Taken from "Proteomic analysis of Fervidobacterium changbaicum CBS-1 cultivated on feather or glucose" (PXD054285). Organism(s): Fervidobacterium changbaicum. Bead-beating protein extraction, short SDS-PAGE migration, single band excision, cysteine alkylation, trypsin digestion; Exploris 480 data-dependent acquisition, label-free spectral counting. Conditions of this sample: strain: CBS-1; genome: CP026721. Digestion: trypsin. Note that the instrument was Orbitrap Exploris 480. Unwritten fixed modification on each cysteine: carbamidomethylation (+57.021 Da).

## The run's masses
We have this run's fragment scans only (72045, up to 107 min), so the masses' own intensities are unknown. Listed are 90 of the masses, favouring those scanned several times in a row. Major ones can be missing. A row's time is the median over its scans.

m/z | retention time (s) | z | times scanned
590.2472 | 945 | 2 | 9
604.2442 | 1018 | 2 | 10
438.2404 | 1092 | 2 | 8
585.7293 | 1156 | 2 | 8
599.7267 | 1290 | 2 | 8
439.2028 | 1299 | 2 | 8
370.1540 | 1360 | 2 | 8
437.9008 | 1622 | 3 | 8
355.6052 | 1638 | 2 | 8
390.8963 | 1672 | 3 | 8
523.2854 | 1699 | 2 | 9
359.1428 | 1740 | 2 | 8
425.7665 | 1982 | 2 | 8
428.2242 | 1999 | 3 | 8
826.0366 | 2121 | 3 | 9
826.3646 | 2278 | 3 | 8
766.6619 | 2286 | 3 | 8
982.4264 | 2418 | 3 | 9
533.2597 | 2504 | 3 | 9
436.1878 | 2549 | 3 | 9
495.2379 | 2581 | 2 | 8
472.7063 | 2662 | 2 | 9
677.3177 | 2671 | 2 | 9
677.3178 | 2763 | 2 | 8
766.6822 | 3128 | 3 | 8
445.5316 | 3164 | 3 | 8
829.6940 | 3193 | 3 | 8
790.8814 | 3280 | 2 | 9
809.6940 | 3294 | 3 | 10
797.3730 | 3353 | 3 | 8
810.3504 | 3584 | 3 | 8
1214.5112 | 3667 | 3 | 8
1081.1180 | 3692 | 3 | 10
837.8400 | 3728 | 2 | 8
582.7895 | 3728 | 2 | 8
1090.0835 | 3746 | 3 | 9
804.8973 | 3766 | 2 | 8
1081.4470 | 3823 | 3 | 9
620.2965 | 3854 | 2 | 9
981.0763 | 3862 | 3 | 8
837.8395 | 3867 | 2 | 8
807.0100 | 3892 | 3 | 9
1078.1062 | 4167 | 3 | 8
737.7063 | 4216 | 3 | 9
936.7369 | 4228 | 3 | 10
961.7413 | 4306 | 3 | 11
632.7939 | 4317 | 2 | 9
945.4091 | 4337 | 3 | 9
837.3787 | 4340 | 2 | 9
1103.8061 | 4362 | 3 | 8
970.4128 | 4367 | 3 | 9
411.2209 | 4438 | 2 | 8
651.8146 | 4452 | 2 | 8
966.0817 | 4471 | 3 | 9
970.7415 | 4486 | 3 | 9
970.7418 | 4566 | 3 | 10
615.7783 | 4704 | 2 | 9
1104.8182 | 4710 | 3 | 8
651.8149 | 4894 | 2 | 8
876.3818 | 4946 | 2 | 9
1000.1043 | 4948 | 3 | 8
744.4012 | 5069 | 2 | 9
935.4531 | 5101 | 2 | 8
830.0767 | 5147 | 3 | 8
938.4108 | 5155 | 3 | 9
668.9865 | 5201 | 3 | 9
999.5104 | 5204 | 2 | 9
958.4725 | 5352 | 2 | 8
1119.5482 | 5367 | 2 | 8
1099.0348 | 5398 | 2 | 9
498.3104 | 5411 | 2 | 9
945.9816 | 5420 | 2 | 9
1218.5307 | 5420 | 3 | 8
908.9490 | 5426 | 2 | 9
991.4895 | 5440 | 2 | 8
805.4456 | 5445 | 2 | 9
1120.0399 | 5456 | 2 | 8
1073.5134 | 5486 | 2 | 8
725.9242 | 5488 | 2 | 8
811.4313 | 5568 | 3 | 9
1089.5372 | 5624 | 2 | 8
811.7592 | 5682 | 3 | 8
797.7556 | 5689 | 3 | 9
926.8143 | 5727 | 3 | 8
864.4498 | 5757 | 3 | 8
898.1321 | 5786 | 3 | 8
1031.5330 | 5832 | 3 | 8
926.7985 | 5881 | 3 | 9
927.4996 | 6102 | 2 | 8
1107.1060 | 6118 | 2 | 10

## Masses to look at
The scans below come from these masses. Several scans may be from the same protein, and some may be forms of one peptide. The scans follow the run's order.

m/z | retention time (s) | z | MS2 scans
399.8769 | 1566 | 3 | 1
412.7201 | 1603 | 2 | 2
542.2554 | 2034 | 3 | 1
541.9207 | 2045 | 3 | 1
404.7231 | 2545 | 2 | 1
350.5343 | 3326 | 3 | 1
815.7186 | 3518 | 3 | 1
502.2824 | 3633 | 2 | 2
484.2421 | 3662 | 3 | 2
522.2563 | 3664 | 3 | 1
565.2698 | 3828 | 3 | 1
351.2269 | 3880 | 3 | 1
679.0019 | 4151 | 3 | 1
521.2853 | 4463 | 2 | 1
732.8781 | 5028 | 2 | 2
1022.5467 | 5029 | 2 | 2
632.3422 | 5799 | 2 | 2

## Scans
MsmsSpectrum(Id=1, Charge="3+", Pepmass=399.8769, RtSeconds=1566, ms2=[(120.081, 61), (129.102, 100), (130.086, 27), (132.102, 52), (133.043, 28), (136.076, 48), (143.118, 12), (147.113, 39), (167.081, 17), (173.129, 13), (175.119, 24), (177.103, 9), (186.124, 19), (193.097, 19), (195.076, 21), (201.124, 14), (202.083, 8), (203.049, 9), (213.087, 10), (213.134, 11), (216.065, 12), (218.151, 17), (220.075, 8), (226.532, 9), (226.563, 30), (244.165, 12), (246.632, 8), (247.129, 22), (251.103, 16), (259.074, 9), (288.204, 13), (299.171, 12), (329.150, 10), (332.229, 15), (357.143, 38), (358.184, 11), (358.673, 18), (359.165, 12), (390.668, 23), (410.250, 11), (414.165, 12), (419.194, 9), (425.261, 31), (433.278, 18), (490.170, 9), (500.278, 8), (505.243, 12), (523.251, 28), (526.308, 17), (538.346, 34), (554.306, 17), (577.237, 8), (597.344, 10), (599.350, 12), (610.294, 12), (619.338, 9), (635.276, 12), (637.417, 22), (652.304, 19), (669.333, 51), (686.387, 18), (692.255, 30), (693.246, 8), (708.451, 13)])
Fragment ions: 133.043: a(1), 175.119: y(1), 213.134: y(3)^2+, 220.075: a(2), 288.204: y(2), 410.250: y(7)-NH3^2+, 425.261: y(3), 490.170: b(4), 538.346: y(4), 637.417: y(5), 708.451: y(6)
Possible identities:
#1 CSNQAVIHLR - confident

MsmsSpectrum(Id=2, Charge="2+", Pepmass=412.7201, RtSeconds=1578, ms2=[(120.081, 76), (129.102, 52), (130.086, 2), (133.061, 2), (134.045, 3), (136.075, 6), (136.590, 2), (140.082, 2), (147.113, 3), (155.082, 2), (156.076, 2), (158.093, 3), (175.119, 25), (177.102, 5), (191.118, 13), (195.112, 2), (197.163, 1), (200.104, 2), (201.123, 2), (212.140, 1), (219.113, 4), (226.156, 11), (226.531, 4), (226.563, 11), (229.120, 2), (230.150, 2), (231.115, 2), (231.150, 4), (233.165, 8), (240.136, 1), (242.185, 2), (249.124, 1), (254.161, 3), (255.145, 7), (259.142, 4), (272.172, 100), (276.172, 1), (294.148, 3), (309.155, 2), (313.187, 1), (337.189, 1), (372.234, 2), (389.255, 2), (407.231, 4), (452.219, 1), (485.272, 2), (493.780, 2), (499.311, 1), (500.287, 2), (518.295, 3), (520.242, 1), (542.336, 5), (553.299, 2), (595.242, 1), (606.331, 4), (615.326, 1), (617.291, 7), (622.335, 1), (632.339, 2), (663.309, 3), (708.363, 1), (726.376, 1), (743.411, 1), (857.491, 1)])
Fragment ions: 120.081: F immonium, 129.102: y(1)-H2O, 130.086: y(1)-NH3, 147.113: y(1), 191.118: a(2), 219.113: b(2), 230.150: y(2)-CH4SO, 294.148: y(2), 313.187: internal AQI, 407.231: y(3), 606.331: y(5)
Possible identities:
#1 AFAQIM[Oxidation]K - fairly confident
Protein: Galactose-1-phosphate uridylyltransferase (galT, A0ABX5QPN1)

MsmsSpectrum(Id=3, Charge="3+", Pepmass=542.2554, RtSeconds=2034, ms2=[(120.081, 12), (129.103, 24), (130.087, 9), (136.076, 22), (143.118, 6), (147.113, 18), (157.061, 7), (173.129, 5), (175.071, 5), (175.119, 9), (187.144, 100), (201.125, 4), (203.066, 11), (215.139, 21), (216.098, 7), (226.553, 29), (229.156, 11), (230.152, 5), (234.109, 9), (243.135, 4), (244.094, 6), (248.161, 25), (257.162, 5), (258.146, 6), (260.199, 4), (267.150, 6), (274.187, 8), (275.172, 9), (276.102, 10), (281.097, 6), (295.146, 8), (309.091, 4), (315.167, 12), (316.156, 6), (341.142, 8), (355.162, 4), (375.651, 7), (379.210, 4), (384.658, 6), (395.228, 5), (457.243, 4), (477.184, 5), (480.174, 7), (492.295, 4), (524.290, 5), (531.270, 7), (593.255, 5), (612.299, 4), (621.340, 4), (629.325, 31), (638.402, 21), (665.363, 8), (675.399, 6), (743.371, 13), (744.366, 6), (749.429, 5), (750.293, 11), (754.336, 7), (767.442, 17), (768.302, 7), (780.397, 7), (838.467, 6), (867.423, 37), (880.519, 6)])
Fragment ions: 120.081: F immonium, 175.119: y(1), 257.162: y(2)-NH3, 274.187: y(2), 315.167: y(5)^2+, 341.142: b(6)^2+, 375.651: b(7)-H2O^2+, 384.658: b(7)^2+, 477.184: b(4), 612.299: y(5)-NH3, 629.325: y(5), 743.371: y(6), 750.293: b(7)-H2O, 768.302: b(7)
Possible identities:
#1 HSHDFGSINPEEVR with an M+1 precursor - confident
Protein: Galactose-1-phosphate uridylyltransferase (galT, A0ABX5QPN1)

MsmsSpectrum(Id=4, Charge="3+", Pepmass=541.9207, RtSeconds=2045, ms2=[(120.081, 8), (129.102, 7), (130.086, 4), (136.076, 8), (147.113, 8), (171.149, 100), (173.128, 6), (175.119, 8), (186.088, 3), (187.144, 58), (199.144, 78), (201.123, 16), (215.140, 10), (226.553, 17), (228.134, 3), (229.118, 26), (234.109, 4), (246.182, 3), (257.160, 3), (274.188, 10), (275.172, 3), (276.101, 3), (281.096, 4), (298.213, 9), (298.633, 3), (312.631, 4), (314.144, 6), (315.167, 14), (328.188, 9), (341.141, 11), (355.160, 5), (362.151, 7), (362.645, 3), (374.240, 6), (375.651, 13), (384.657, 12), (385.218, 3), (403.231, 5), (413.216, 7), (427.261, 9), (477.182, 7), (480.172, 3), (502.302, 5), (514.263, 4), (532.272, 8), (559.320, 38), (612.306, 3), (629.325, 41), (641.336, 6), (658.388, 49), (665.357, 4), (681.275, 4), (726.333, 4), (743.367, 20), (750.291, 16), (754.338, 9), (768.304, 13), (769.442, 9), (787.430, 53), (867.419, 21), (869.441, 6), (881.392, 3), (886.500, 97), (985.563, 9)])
Fragment ions: 120.081: F immonium, 175.119: y(1), 257.160: y(2)-NH3, 274.188: y(2), 312.631: b(5)^2+, 315.167: y(5)^2+, 341.141: b(6)^2+, 375.651: b(7)-H2O^2+, 384.657: b(7)^2+, 385.218: y(3)-H2O, 403.231: y(3), 477.182: b(4), 514.263: y(4)-H2O, 532.272: y(4), 612.306: y(5)-NH3, 629.325: y(5), 681.275: b(6), 726.333: y(6)-NH3, 743.367: y(6), 750.291: b(7)-H2O, 768.304: b(7), 881.392: b(8)
Possible identities:
#1 HSHDFGSINPEEVR - confident
Protein: Galactose-1-phosphate uridylyltransferase (galT, A0ABX5QPN1)
Probably co-isolated: VVVEVGQQVK, 2+, precursor 542.82. Ions: 147.113: y(1), 199.144: b(2), 246.182: y(2), 298.213: b(3), 374.240: y(3), 502.302: y(4), 559.320: y(5), 658.388: y(6), 787.430: y(7), 886.500: y(8), 985.563: y(9)

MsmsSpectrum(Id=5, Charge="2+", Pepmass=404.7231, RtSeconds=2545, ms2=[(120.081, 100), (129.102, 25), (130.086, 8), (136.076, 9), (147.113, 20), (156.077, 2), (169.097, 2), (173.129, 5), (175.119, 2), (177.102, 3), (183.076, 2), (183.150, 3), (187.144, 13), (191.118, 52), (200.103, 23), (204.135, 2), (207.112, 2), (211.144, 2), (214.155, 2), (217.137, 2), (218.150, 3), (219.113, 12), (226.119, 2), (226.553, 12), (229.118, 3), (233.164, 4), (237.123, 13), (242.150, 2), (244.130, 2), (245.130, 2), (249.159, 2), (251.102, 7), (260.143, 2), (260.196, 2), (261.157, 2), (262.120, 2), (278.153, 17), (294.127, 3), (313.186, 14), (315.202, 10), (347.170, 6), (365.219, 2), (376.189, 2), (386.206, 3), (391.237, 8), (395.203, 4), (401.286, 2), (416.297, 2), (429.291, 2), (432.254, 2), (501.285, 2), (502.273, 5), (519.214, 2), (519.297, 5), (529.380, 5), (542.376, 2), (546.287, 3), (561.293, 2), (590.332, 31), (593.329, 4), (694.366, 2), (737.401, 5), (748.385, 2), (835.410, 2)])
Relative to scan 2, this peptide measures about 15.99 Da lighter. Recurring here: scan 2's b(2) and y(1). Shifted by that mass: that scan's y(2) to 278.153, y(3) to 391.237, y(5) to 590.332.
Fragment ions: 120.081: F immonium, 129.102: y(1)-H2O, 130.086: y(1)-NH3, 147.113: y(1), 191.118: a(2), 200.103: internal AQ, 214.155: internal QI-CO, 217.137: internal IM-CO, 219.113: b(2), 242.150: internal QI, 245.130: internal IM, 260.143: y(2)-H2O, 278.153: y(2), 313.186: internal AQI, 347.170: internal FAQ, 391.237: y(3), 501.285: y(4)-H2O, 502.273: y(4)-NH3, 519.297: y(4), 590.332: y(5), 737.401: y(6)
Possible identities:
#1 AFAQIMK - confident
Protein: Galactose-1-phosphate uridylyltransferase (galT, A0ABX5QPN1)

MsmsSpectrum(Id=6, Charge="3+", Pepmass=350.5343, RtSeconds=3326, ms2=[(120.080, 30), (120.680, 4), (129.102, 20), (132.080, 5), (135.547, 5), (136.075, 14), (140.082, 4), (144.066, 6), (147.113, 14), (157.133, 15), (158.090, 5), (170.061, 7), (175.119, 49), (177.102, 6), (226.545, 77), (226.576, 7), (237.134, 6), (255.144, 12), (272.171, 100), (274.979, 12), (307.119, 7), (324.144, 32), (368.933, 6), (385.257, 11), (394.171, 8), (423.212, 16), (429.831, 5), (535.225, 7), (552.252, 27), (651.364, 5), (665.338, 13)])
Fragment ions: 158.090: y(1)-NH3, 175.119: y(1), 237.134: internal HV, 255.144: y(2)-NH3, 272.171: y(2), 324.144: b(2), 385.257: y(3), 423.212: b(3), 552.252: b(4), 665.338: b(5)
Possible identities:
#1 WHVEIIPR - confident
Protein: Galactose-1-phosphate uridylyltransferase (galT, A0ABX5QPN1)

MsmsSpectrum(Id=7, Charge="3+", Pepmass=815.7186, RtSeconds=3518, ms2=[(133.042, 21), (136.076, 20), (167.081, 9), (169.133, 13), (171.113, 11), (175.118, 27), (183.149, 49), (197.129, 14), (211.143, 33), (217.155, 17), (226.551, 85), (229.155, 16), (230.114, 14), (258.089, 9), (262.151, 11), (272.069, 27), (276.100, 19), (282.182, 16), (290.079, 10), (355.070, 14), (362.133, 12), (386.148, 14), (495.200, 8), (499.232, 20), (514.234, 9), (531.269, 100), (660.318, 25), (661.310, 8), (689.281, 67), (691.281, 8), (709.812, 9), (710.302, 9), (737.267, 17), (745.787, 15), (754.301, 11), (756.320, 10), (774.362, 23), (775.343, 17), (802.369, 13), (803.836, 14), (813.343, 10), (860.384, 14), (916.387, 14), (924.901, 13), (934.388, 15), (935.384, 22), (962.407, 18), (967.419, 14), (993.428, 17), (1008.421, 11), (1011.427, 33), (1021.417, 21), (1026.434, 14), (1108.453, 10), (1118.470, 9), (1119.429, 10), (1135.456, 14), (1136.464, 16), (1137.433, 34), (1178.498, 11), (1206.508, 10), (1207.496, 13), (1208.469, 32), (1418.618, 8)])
Fragment ions: none
Possible identities: unassigned

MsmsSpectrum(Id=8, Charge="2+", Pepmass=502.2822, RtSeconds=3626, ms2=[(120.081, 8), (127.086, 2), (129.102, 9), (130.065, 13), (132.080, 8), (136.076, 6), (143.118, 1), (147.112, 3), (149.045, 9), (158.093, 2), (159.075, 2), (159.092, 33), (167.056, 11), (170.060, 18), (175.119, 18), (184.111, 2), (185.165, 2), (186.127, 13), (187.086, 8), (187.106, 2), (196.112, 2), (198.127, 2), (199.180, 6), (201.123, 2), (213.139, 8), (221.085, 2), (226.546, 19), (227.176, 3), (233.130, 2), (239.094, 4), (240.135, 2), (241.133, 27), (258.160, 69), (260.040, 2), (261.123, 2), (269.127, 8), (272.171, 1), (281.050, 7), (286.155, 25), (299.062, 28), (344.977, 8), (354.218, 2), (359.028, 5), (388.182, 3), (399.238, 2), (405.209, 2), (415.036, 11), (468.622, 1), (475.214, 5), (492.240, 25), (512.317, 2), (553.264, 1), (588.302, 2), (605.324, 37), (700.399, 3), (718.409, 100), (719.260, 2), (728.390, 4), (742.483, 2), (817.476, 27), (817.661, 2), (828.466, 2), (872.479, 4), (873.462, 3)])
Fragment ions: 158.093: y(1)-NH3, 159.092: W immonium, 175.119: y(1), 199.180: internal II-CO, 201.123: internal IS, 227.176: internal II, 258.160: a(2), 286.155: b(2), 388.182: y(3)-NH3, 399.238: b(3), 405.209: y(3), 475.214: y(4)-NH3, 492.240: y(4), 512.317: b(4), 588.302: y(5)-NH3, 605.324: y(5), 700.399: b(6), 718.409: y(6), 817.476: y(7)
Possible identities:
#1 WVIISTER - confident
Protein: Galactose-1-phosphate uridylyltransferase (galT, A0ABX5QPN1)

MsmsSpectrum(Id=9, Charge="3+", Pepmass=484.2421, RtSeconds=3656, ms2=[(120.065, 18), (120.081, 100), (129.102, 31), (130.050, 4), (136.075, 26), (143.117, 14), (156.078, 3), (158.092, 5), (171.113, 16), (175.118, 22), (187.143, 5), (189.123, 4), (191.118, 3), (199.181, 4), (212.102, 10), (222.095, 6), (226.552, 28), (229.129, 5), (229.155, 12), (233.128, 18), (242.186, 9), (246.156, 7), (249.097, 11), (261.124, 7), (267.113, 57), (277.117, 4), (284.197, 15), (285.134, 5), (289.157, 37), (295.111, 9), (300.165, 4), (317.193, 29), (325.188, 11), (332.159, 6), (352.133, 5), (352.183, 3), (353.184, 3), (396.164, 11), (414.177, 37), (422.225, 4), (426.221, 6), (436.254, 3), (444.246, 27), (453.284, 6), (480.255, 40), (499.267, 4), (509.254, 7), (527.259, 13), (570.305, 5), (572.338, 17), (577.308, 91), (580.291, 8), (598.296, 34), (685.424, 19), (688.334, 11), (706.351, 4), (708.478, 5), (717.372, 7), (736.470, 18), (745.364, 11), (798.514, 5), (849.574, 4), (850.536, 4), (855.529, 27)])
Fragment ions: 120.081: F immonium, 136.075: Y immonium, 158.092: y(1)-NH3, 175.118: y(1), 229.129: y(2)-NH3, 233.128: internal PY-CO, 246.156: y(2), 249.097: b(2)-H2O, 261.124: internal PY, 277.117: internal FE, 285.134: internal HF, 289.157: y(5)^2+, 300.165: y(3)-NH3, 317.193: y(3), 332.159: internal PYA, 396.164: b(3)-H2O, 414.177: b(3), 480.255: y(4), 499.267: a(4), 509.254: b(4)-H2O, 527.259: b(4), 570.305: a(5), 577.308: y(5), 580.291: b(5)-H2O, 598.296: b(5), 688.334: y(6)-H2O, 706.351: y(6), 717.372: a(6), 745.364: b(6)
Possible identities:
#1 EHFIAFEPYAAR - confident
Protein: Galactose-1-phosphate uridylyltransferase (galT, A0ABX5QPN1)

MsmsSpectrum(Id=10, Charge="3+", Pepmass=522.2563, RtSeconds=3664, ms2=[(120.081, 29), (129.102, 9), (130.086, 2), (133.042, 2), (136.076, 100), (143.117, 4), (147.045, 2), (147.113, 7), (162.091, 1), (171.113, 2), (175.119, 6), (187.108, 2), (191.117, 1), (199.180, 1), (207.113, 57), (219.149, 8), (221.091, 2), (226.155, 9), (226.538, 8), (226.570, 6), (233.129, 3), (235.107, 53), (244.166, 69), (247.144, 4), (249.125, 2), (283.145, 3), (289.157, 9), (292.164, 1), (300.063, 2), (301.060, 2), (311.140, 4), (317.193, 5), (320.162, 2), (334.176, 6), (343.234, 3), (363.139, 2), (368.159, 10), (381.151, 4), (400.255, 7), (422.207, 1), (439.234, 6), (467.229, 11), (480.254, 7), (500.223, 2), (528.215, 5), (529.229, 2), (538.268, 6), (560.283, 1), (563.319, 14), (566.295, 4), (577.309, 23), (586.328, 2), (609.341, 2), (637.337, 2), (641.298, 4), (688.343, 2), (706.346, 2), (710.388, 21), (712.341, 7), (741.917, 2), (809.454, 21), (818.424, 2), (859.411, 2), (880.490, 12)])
Compared with scan 9, this peptide measures about 114.04 Da heavier. The peaks in common include that scan's y(1), y(3), y(4), y(5), y(5)^2+ and y(6). Shifted by that mass: that scan's b(3) to 528.215 (b(4) here), b(4) to 641.298 (b(5) here), b(5) to 712.341 (b(6) here), b(6) to 859.411 (b(7) here).
Fragment ions: 120.081: F immonium, 136.076: Y immonium, 175.119: y(1), 289.157: y(5)^2+, 317.193: y(3), 363.139: b(3)-H2O, 381.151: b(3), 480.254: y(4), 500.223: a(4), 528.215: b(4), 560.283: y(5)-NH3, 577.309: y(5), 641.298: b(5), 688.343: y(6)-H2O, 706.346: y(6), 712.341: b(6), 859.411: b(7)
Possible identities:
#1 NEHFIAFEPYAAR - confident
Protein: Galactose-1-phosphate uridylyltransferase (galT, A0ABX5QPN1)

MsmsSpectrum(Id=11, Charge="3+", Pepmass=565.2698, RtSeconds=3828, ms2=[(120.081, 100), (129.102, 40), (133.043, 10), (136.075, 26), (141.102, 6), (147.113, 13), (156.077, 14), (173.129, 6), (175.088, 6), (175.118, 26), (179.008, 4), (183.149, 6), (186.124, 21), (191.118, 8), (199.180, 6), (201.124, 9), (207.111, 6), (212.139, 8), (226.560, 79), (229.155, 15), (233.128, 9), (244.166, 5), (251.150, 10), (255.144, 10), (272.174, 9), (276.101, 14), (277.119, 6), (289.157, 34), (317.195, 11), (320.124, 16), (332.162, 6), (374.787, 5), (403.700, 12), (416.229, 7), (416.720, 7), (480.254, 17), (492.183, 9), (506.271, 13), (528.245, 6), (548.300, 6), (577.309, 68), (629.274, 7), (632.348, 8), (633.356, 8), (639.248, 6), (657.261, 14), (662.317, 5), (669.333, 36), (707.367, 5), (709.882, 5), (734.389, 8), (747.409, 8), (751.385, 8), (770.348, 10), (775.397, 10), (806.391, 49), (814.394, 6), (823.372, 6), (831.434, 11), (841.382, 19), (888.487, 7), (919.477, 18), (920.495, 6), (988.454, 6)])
Compared with scan 10, the neutral mass is about 129.04 Da heavier. Recurring here: scan 10's y(1), y(3), y(4), y(5) and y(5)^2+. Moved by the same mass: that scan's b(4) to 657.261 (b(5) here), b(5) to 770.348 (b(6) here), b(6) to 841.382 (b(7) here), b(7) to 988.454 (b(8) here).
Fragment ions: 120.081: F immonium, 136.075: Y immonium, 175.118: y(1), 289.157: y(5)^2+, 317.195: y(3), 320.124: b(5)-H2O^2+, 332.162: internal PYA, 480.254: y(4), 492.183: b(4)-H2O, 577.309: y(5), 639.248: b(5)-H2O, 657.261: b(5), 770.348: b(6), 823.372: b(7)-H2O, 841.382: b(7), 988.454: b(8)
Possible identities:
#1 ENEHFIAFEPYAAR - confident
Protein: Galactose-1-phosphate uridylyltransferase (galT, A0ABX5QPN1)

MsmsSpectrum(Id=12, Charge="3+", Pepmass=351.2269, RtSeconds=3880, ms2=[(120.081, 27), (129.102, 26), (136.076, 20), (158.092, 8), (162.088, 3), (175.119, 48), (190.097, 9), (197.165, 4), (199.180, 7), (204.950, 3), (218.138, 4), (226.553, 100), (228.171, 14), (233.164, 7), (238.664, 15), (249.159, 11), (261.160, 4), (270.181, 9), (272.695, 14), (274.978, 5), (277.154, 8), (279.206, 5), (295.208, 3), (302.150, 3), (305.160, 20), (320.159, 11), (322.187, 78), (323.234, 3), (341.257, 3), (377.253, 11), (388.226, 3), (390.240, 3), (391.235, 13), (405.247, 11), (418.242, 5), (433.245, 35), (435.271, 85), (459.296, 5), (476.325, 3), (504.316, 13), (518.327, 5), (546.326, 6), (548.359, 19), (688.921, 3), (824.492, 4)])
Fragment ions: 120.081: F immonium, 136.076: Y immonium, 158.092: y(1)-NH3, 175.119: y(1), 218.138: y(3)^2+, 228.171: b(2), 233.164: internal IF-CO, 249.159: internal YI-CO, 261.160: internal IF, 277.154: internal YI, 305.160: y(2)-NH3, 322.187: y(2), 390.240: internal YIL, 391.235: b(3), 405.247: internal KYI, 418.242: y(3)-NH3, 435.271: y(3), 476.325: a(4), 504.316: b(4), 548.359: y(4), 824.492: y(6)
Possible identities:
#1 VKYILIFR - confident
Protein: Galactose-1-phosphate uridylyltransferase (galT, A0ABX5QPN1)

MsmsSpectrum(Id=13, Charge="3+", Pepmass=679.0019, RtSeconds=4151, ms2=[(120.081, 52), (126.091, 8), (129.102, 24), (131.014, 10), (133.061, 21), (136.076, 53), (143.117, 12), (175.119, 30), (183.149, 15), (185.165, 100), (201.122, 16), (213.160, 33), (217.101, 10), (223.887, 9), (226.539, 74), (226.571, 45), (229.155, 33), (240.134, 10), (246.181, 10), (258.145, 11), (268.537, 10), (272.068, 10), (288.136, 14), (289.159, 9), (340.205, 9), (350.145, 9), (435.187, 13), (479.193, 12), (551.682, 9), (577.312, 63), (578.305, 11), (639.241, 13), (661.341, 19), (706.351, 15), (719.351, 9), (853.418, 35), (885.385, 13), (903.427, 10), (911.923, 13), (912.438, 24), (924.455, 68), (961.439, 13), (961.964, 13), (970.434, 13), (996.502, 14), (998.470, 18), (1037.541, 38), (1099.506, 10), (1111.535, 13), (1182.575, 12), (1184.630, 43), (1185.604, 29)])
Against scan 11, this peptide measures about 341.20 Da heavier. Recurring here: scan 11's y(1), y(5) and y(5)^2+. Shifted by that mass: scan 11's b(5) to 998.470 (b(8) here), b(6) to 1111.535 (b(9) here), b(7) to 1182.575 (b(10) here).
Fragment ions: 120.081: F immonium, 136.076: Y immonium, 175.119: y(1), 185.165: a(2), 213.160: b(2), 289.159: y(5)^2+, 577.312: y(5), 661.341: y(11)^2+, 706.351: y(6), 853.418: y(7), 903.427: y(15)-NH3^2+, 911.923: y(15)^2+, 924.455: y(8), 961.439: y(16)^2+, 998.470: b(8), 1037.541: y(9), 1111.535: b(9), 1182.575: b(10), 1184.630: y(10)
Possible identities:
#1 IVEENEHFIAFEPYAAR - confident
Protein: Galactose-1-phosphate uridylyltransferase (galT, A0ABX5QPN1)

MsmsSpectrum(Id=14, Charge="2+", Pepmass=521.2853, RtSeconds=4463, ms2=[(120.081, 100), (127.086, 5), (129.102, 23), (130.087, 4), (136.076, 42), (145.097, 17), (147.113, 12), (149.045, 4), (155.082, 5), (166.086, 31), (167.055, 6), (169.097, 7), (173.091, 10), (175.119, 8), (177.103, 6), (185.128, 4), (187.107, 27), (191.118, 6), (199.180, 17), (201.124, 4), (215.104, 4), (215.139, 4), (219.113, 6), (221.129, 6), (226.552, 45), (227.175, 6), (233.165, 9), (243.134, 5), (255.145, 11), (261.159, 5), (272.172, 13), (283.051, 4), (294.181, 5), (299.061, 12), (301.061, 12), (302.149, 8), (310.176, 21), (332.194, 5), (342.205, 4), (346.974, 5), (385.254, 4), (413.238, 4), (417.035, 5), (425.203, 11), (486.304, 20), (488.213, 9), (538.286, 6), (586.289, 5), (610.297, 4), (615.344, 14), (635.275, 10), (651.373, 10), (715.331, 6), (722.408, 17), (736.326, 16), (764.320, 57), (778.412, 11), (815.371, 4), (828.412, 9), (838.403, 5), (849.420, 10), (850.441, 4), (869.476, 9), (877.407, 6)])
Fragment ions: 120.081: F immonium, 129.102: y(1)-H2O, 130.087: y(1)-NH3, 136.076: Y immonium, 145.097: a(2), 147.113: y(1), 155.082: b(2)-H2O, 173.091: b(2), 302.149: b(3)-H2O, 310.176: y(2), 332.194: internal FAL, 342.205: internal LLD, 413.238: internal ALLD, 425.203: y(3), 538.286: y(4), 651.373: y(5), 722.408: y(6), 869.476: y(7)
Possible identities:
#1 ATFALLDYK - confident
Protein: Galactose-1-phosphate uridylyltransferase (galT, A0ABX5QPN1)

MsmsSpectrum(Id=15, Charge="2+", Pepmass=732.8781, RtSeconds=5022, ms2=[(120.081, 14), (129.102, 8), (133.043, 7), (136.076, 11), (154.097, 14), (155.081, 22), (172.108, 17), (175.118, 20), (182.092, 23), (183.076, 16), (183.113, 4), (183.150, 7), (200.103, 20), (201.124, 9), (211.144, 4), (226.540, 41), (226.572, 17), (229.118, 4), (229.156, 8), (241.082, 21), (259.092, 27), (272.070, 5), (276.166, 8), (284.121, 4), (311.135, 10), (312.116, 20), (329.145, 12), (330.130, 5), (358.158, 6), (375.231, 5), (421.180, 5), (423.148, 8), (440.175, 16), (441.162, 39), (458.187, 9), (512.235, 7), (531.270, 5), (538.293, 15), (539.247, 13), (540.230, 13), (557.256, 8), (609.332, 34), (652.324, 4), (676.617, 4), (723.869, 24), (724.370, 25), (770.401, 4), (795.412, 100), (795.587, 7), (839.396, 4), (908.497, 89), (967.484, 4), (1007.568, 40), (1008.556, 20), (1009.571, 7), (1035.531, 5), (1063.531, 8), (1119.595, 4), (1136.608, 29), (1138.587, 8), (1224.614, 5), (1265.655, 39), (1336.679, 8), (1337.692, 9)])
Fragment ions: 136.076: Y immonium, 172.108: a(2), 175.118: y(1), 182.092: b(2)-H2O, 183.076: b(2)-NH3, 183.113: internal VT-H2O, 200.103: b(2), 201.124: internal VT, 229.118: internal EV, 241.082: internal EE-H2O, 259.092: internal EE, 276.166: y(2), 311.135: b(3)-H2O, 312.116: b(3)-NH3, 329.145: b(3), 330.130: internal AEE, 358.158: internal EEV, 375.231: y(3), 440.175: b(4)-H2O, 441.162: b(4)-NH3, 458.187: b(4), 538.293: y(4), 539.247: b(5)-H2O, 540.230: b(5)-NH3, 557.256: b(5), 609.332: y(5), 652.324: b(6)-H2O, 723.869: precursor-H2O^2+, 724.370: precursor-NH3^2+, 795.412: y(6), 839.396: b(7)-NH3, 908.497: y(7), 1007.568: y(8), 1119.595: y(9)-NH3, 1136.608: y(9), 1265.655: y(10), 1336.679: y(11), 1337.692: y(11) 13C
Possible identities:
#1 QAEEVIWAYVTR - confident
Protein: Galactose-1-phosphate uridylyltransferase (galT, A0ABX5QPN1)

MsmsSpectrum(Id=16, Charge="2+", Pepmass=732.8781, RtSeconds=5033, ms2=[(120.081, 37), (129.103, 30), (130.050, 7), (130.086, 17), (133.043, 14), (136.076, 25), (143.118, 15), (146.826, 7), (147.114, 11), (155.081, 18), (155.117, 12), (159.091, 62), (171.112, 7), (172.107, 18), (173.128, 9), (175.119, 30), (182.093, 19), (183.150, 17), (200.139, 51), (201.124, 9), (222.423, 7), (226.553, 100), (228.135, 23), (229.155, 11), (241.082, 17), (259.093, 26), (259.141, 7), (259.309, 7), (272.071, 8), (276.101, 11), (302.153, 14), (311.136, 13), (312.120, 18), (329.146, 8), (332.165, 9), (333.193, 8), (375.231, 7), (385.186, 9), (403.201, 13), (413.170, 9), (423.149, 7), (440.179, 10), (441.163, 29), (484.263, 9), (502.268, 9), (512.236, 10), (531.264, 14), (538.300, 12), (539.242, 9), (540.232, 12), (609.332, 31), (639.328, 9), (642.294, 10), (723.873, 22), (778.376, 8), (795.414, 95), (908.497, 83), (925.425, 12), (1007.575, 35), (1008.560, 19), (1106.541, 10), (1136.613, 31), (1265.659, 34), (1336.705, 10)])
The same precursor as scan 15 and at about the same time. Shared peaks include scan 15's y(4), y(5), y(6), y(7), y(8), y(9), y(10) and y(11).
Fragment ions: 136.076: Y immonium, 159.091: W immonium, 172.107: a(2), 173.128: internal VT-CO, 175.119: y(1), 182.093: b(2)-H2O, 201.124: internal VT, 241.082: internal EE-H2O, 259.093: internal EE, 259.141: y(2)-NH3, 311.136: b(3)-H2O, 312.120: b(3)-NH3, 329.146: b(3), 375.231: y(3), 440.179: b(4)-H2O, 441.163: b(4)-NH3, 538.300: y(4), 539.242: b(5)-H2O, 540.232: b(5)-NH3, 609.332: y(5), 723.873: precursor-H2O^2+, 778.376: y(6)-NH3, 795.414: y(6), 908.497: y(7), 1007.575: y(8), 1136.613: y(9), 1265.659: y(10), 1336.705: y(11)
Possible identities:
#1 QAEEVIWAYVTR - confident
Protein: Galactose-1-phosphate uridylyltransferase (galT, A0ABX5QPN1)

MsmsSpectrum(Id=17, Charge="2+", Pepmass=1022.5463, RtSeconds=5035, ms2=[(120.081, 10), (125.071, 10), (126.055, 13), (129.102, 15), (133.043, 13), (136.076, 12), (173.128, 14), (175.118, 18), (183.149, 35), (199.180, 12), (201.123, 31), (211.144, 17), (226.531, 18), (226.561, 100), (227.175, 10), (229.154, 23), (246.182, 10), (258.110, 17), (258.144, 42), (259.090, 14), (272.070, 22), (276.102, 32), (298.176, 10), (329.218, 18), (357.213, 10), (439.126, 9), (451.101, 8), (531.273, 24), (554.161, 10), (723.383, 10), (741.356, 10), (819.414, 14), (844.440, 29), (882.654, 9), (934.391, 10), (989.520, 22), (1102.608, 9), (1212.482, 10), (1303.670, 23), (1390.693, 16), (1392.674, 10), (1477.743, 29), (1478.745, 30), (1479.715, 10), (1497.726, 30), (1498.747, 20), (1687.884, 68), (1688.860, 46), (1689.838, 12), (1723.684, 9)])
Fragment ions: none
Possible identities: no confident match

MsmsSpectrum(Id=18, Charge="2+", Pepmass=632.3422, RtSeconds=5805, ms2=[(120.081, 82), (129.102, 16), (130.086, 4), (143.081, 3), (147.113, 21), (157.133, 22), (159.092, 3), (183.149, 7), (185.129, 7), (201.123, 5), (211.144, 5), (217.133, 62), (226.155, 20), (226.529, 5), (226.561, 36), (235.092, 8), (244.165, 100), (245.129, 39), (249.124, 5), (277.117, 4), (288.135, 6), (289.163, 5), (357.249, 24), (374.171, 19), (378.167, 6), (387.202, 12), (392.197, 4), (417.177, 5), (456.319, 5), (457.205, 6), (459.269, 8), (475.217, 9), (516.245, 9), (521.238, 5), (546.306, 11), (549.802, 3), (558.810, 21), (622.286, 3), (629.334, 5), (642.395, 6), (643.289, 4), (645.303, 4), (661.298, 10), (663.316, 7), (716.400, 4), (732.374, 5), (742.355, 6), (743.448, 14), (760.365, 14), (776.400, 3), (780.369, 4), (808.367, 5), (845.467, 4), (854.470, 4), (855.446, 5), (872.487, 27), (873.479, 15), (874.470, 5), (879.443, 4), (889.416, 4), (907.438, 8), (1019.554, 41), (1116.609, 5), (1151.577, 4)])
Fragment ions: 120.081: F immonium, 129.102: y(1)-H2O, 130.086: y(1)-NH3, 147.113: y(1), 159.092: W immonium, 183.149: internal LP-CO, 211.144: internal LP, 217.133: a(2), 226.155: y(2)-H2O, 244.165: y(2), 245.129: b(2), 249.124: internal FE-CO, 277.117: internal FE, 288.135: internal TW, 357.249: y(3), 374.171: internal PFE, 378.167: internal FET, 387.202: internal TWV, 392.197: b(3), 417.177: internal ETW, 456.319: y(4), 475.217: internal PFET, 516.245: internal ETWV, 521.238: b(4), 549.802: y(9)-H2O^2+, 558.810: y(9)^2+, 622.286: b(5), 642.395: y(5), 661.298: internal PFETW, 743.448: y(6), 760.365: internal PFETWV, 780.369: a(6), 808.367: b(6), 854.470: y(7)-H2O, 872.487: y(7), 879.443: a(7), 889.416: b(7)-H2O, 907.438: b(7), 1019.554: y(8), 1116.609: y(9)
Possible identities:
#1 FPFETWVLPK - confident
Protein: Galactose-1-phosphate uridylyltransferase (galT, A0ABX5QPN1)

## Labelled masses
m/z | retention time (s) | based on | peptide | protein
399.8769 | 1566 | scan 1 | CSNQAVIHLR | -
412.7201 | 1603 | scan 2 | AFAQIM[Oxidation]K | galT
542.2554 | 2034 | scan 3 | HSHDFGSINPEEVR with an M+1 precursor | galT
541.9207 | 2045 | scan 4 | HSHDFGSINPEEVR | galT
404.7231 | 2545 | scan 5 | AFAQIMK | galT
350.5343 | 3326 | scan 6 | WHVEIIPR | galT
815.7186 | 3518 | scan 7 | unknown | -
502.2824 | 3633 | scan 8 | WVIISTER | galT
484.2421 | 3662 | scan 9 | EHFIAFEPYAAR | galT
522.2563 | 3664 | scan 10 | NEHFIAFEPYAAR | galT
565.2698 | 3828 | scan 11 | ENEHFIAFEPYAAR | galT
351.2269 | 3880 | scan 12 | VKYILIFR | galT
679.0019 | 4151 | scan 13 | IVEENEHFIAFEPYAAR | galT
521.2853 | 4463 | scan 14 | ATFALLDYK | galT
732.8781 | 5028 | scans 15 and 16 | QAEEVIWAYVTR | galT
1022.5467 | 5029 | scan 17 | unknown | -
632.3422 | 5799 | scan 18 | FPFETWVLPK | galT

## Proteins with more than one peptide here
- Scans 2, 3, 4, 5, 6, 8, 9, 10, 11, 12, 13, 14, 15, 16 and 18: 12 peptides of Galactose-1-phosphate uridylyltransferase (galT, A0ABX5QPN1). These scans cover residues 13-20, 114-134, 144-151, 211-237, 239-259 and 293-300 of its 341 residues.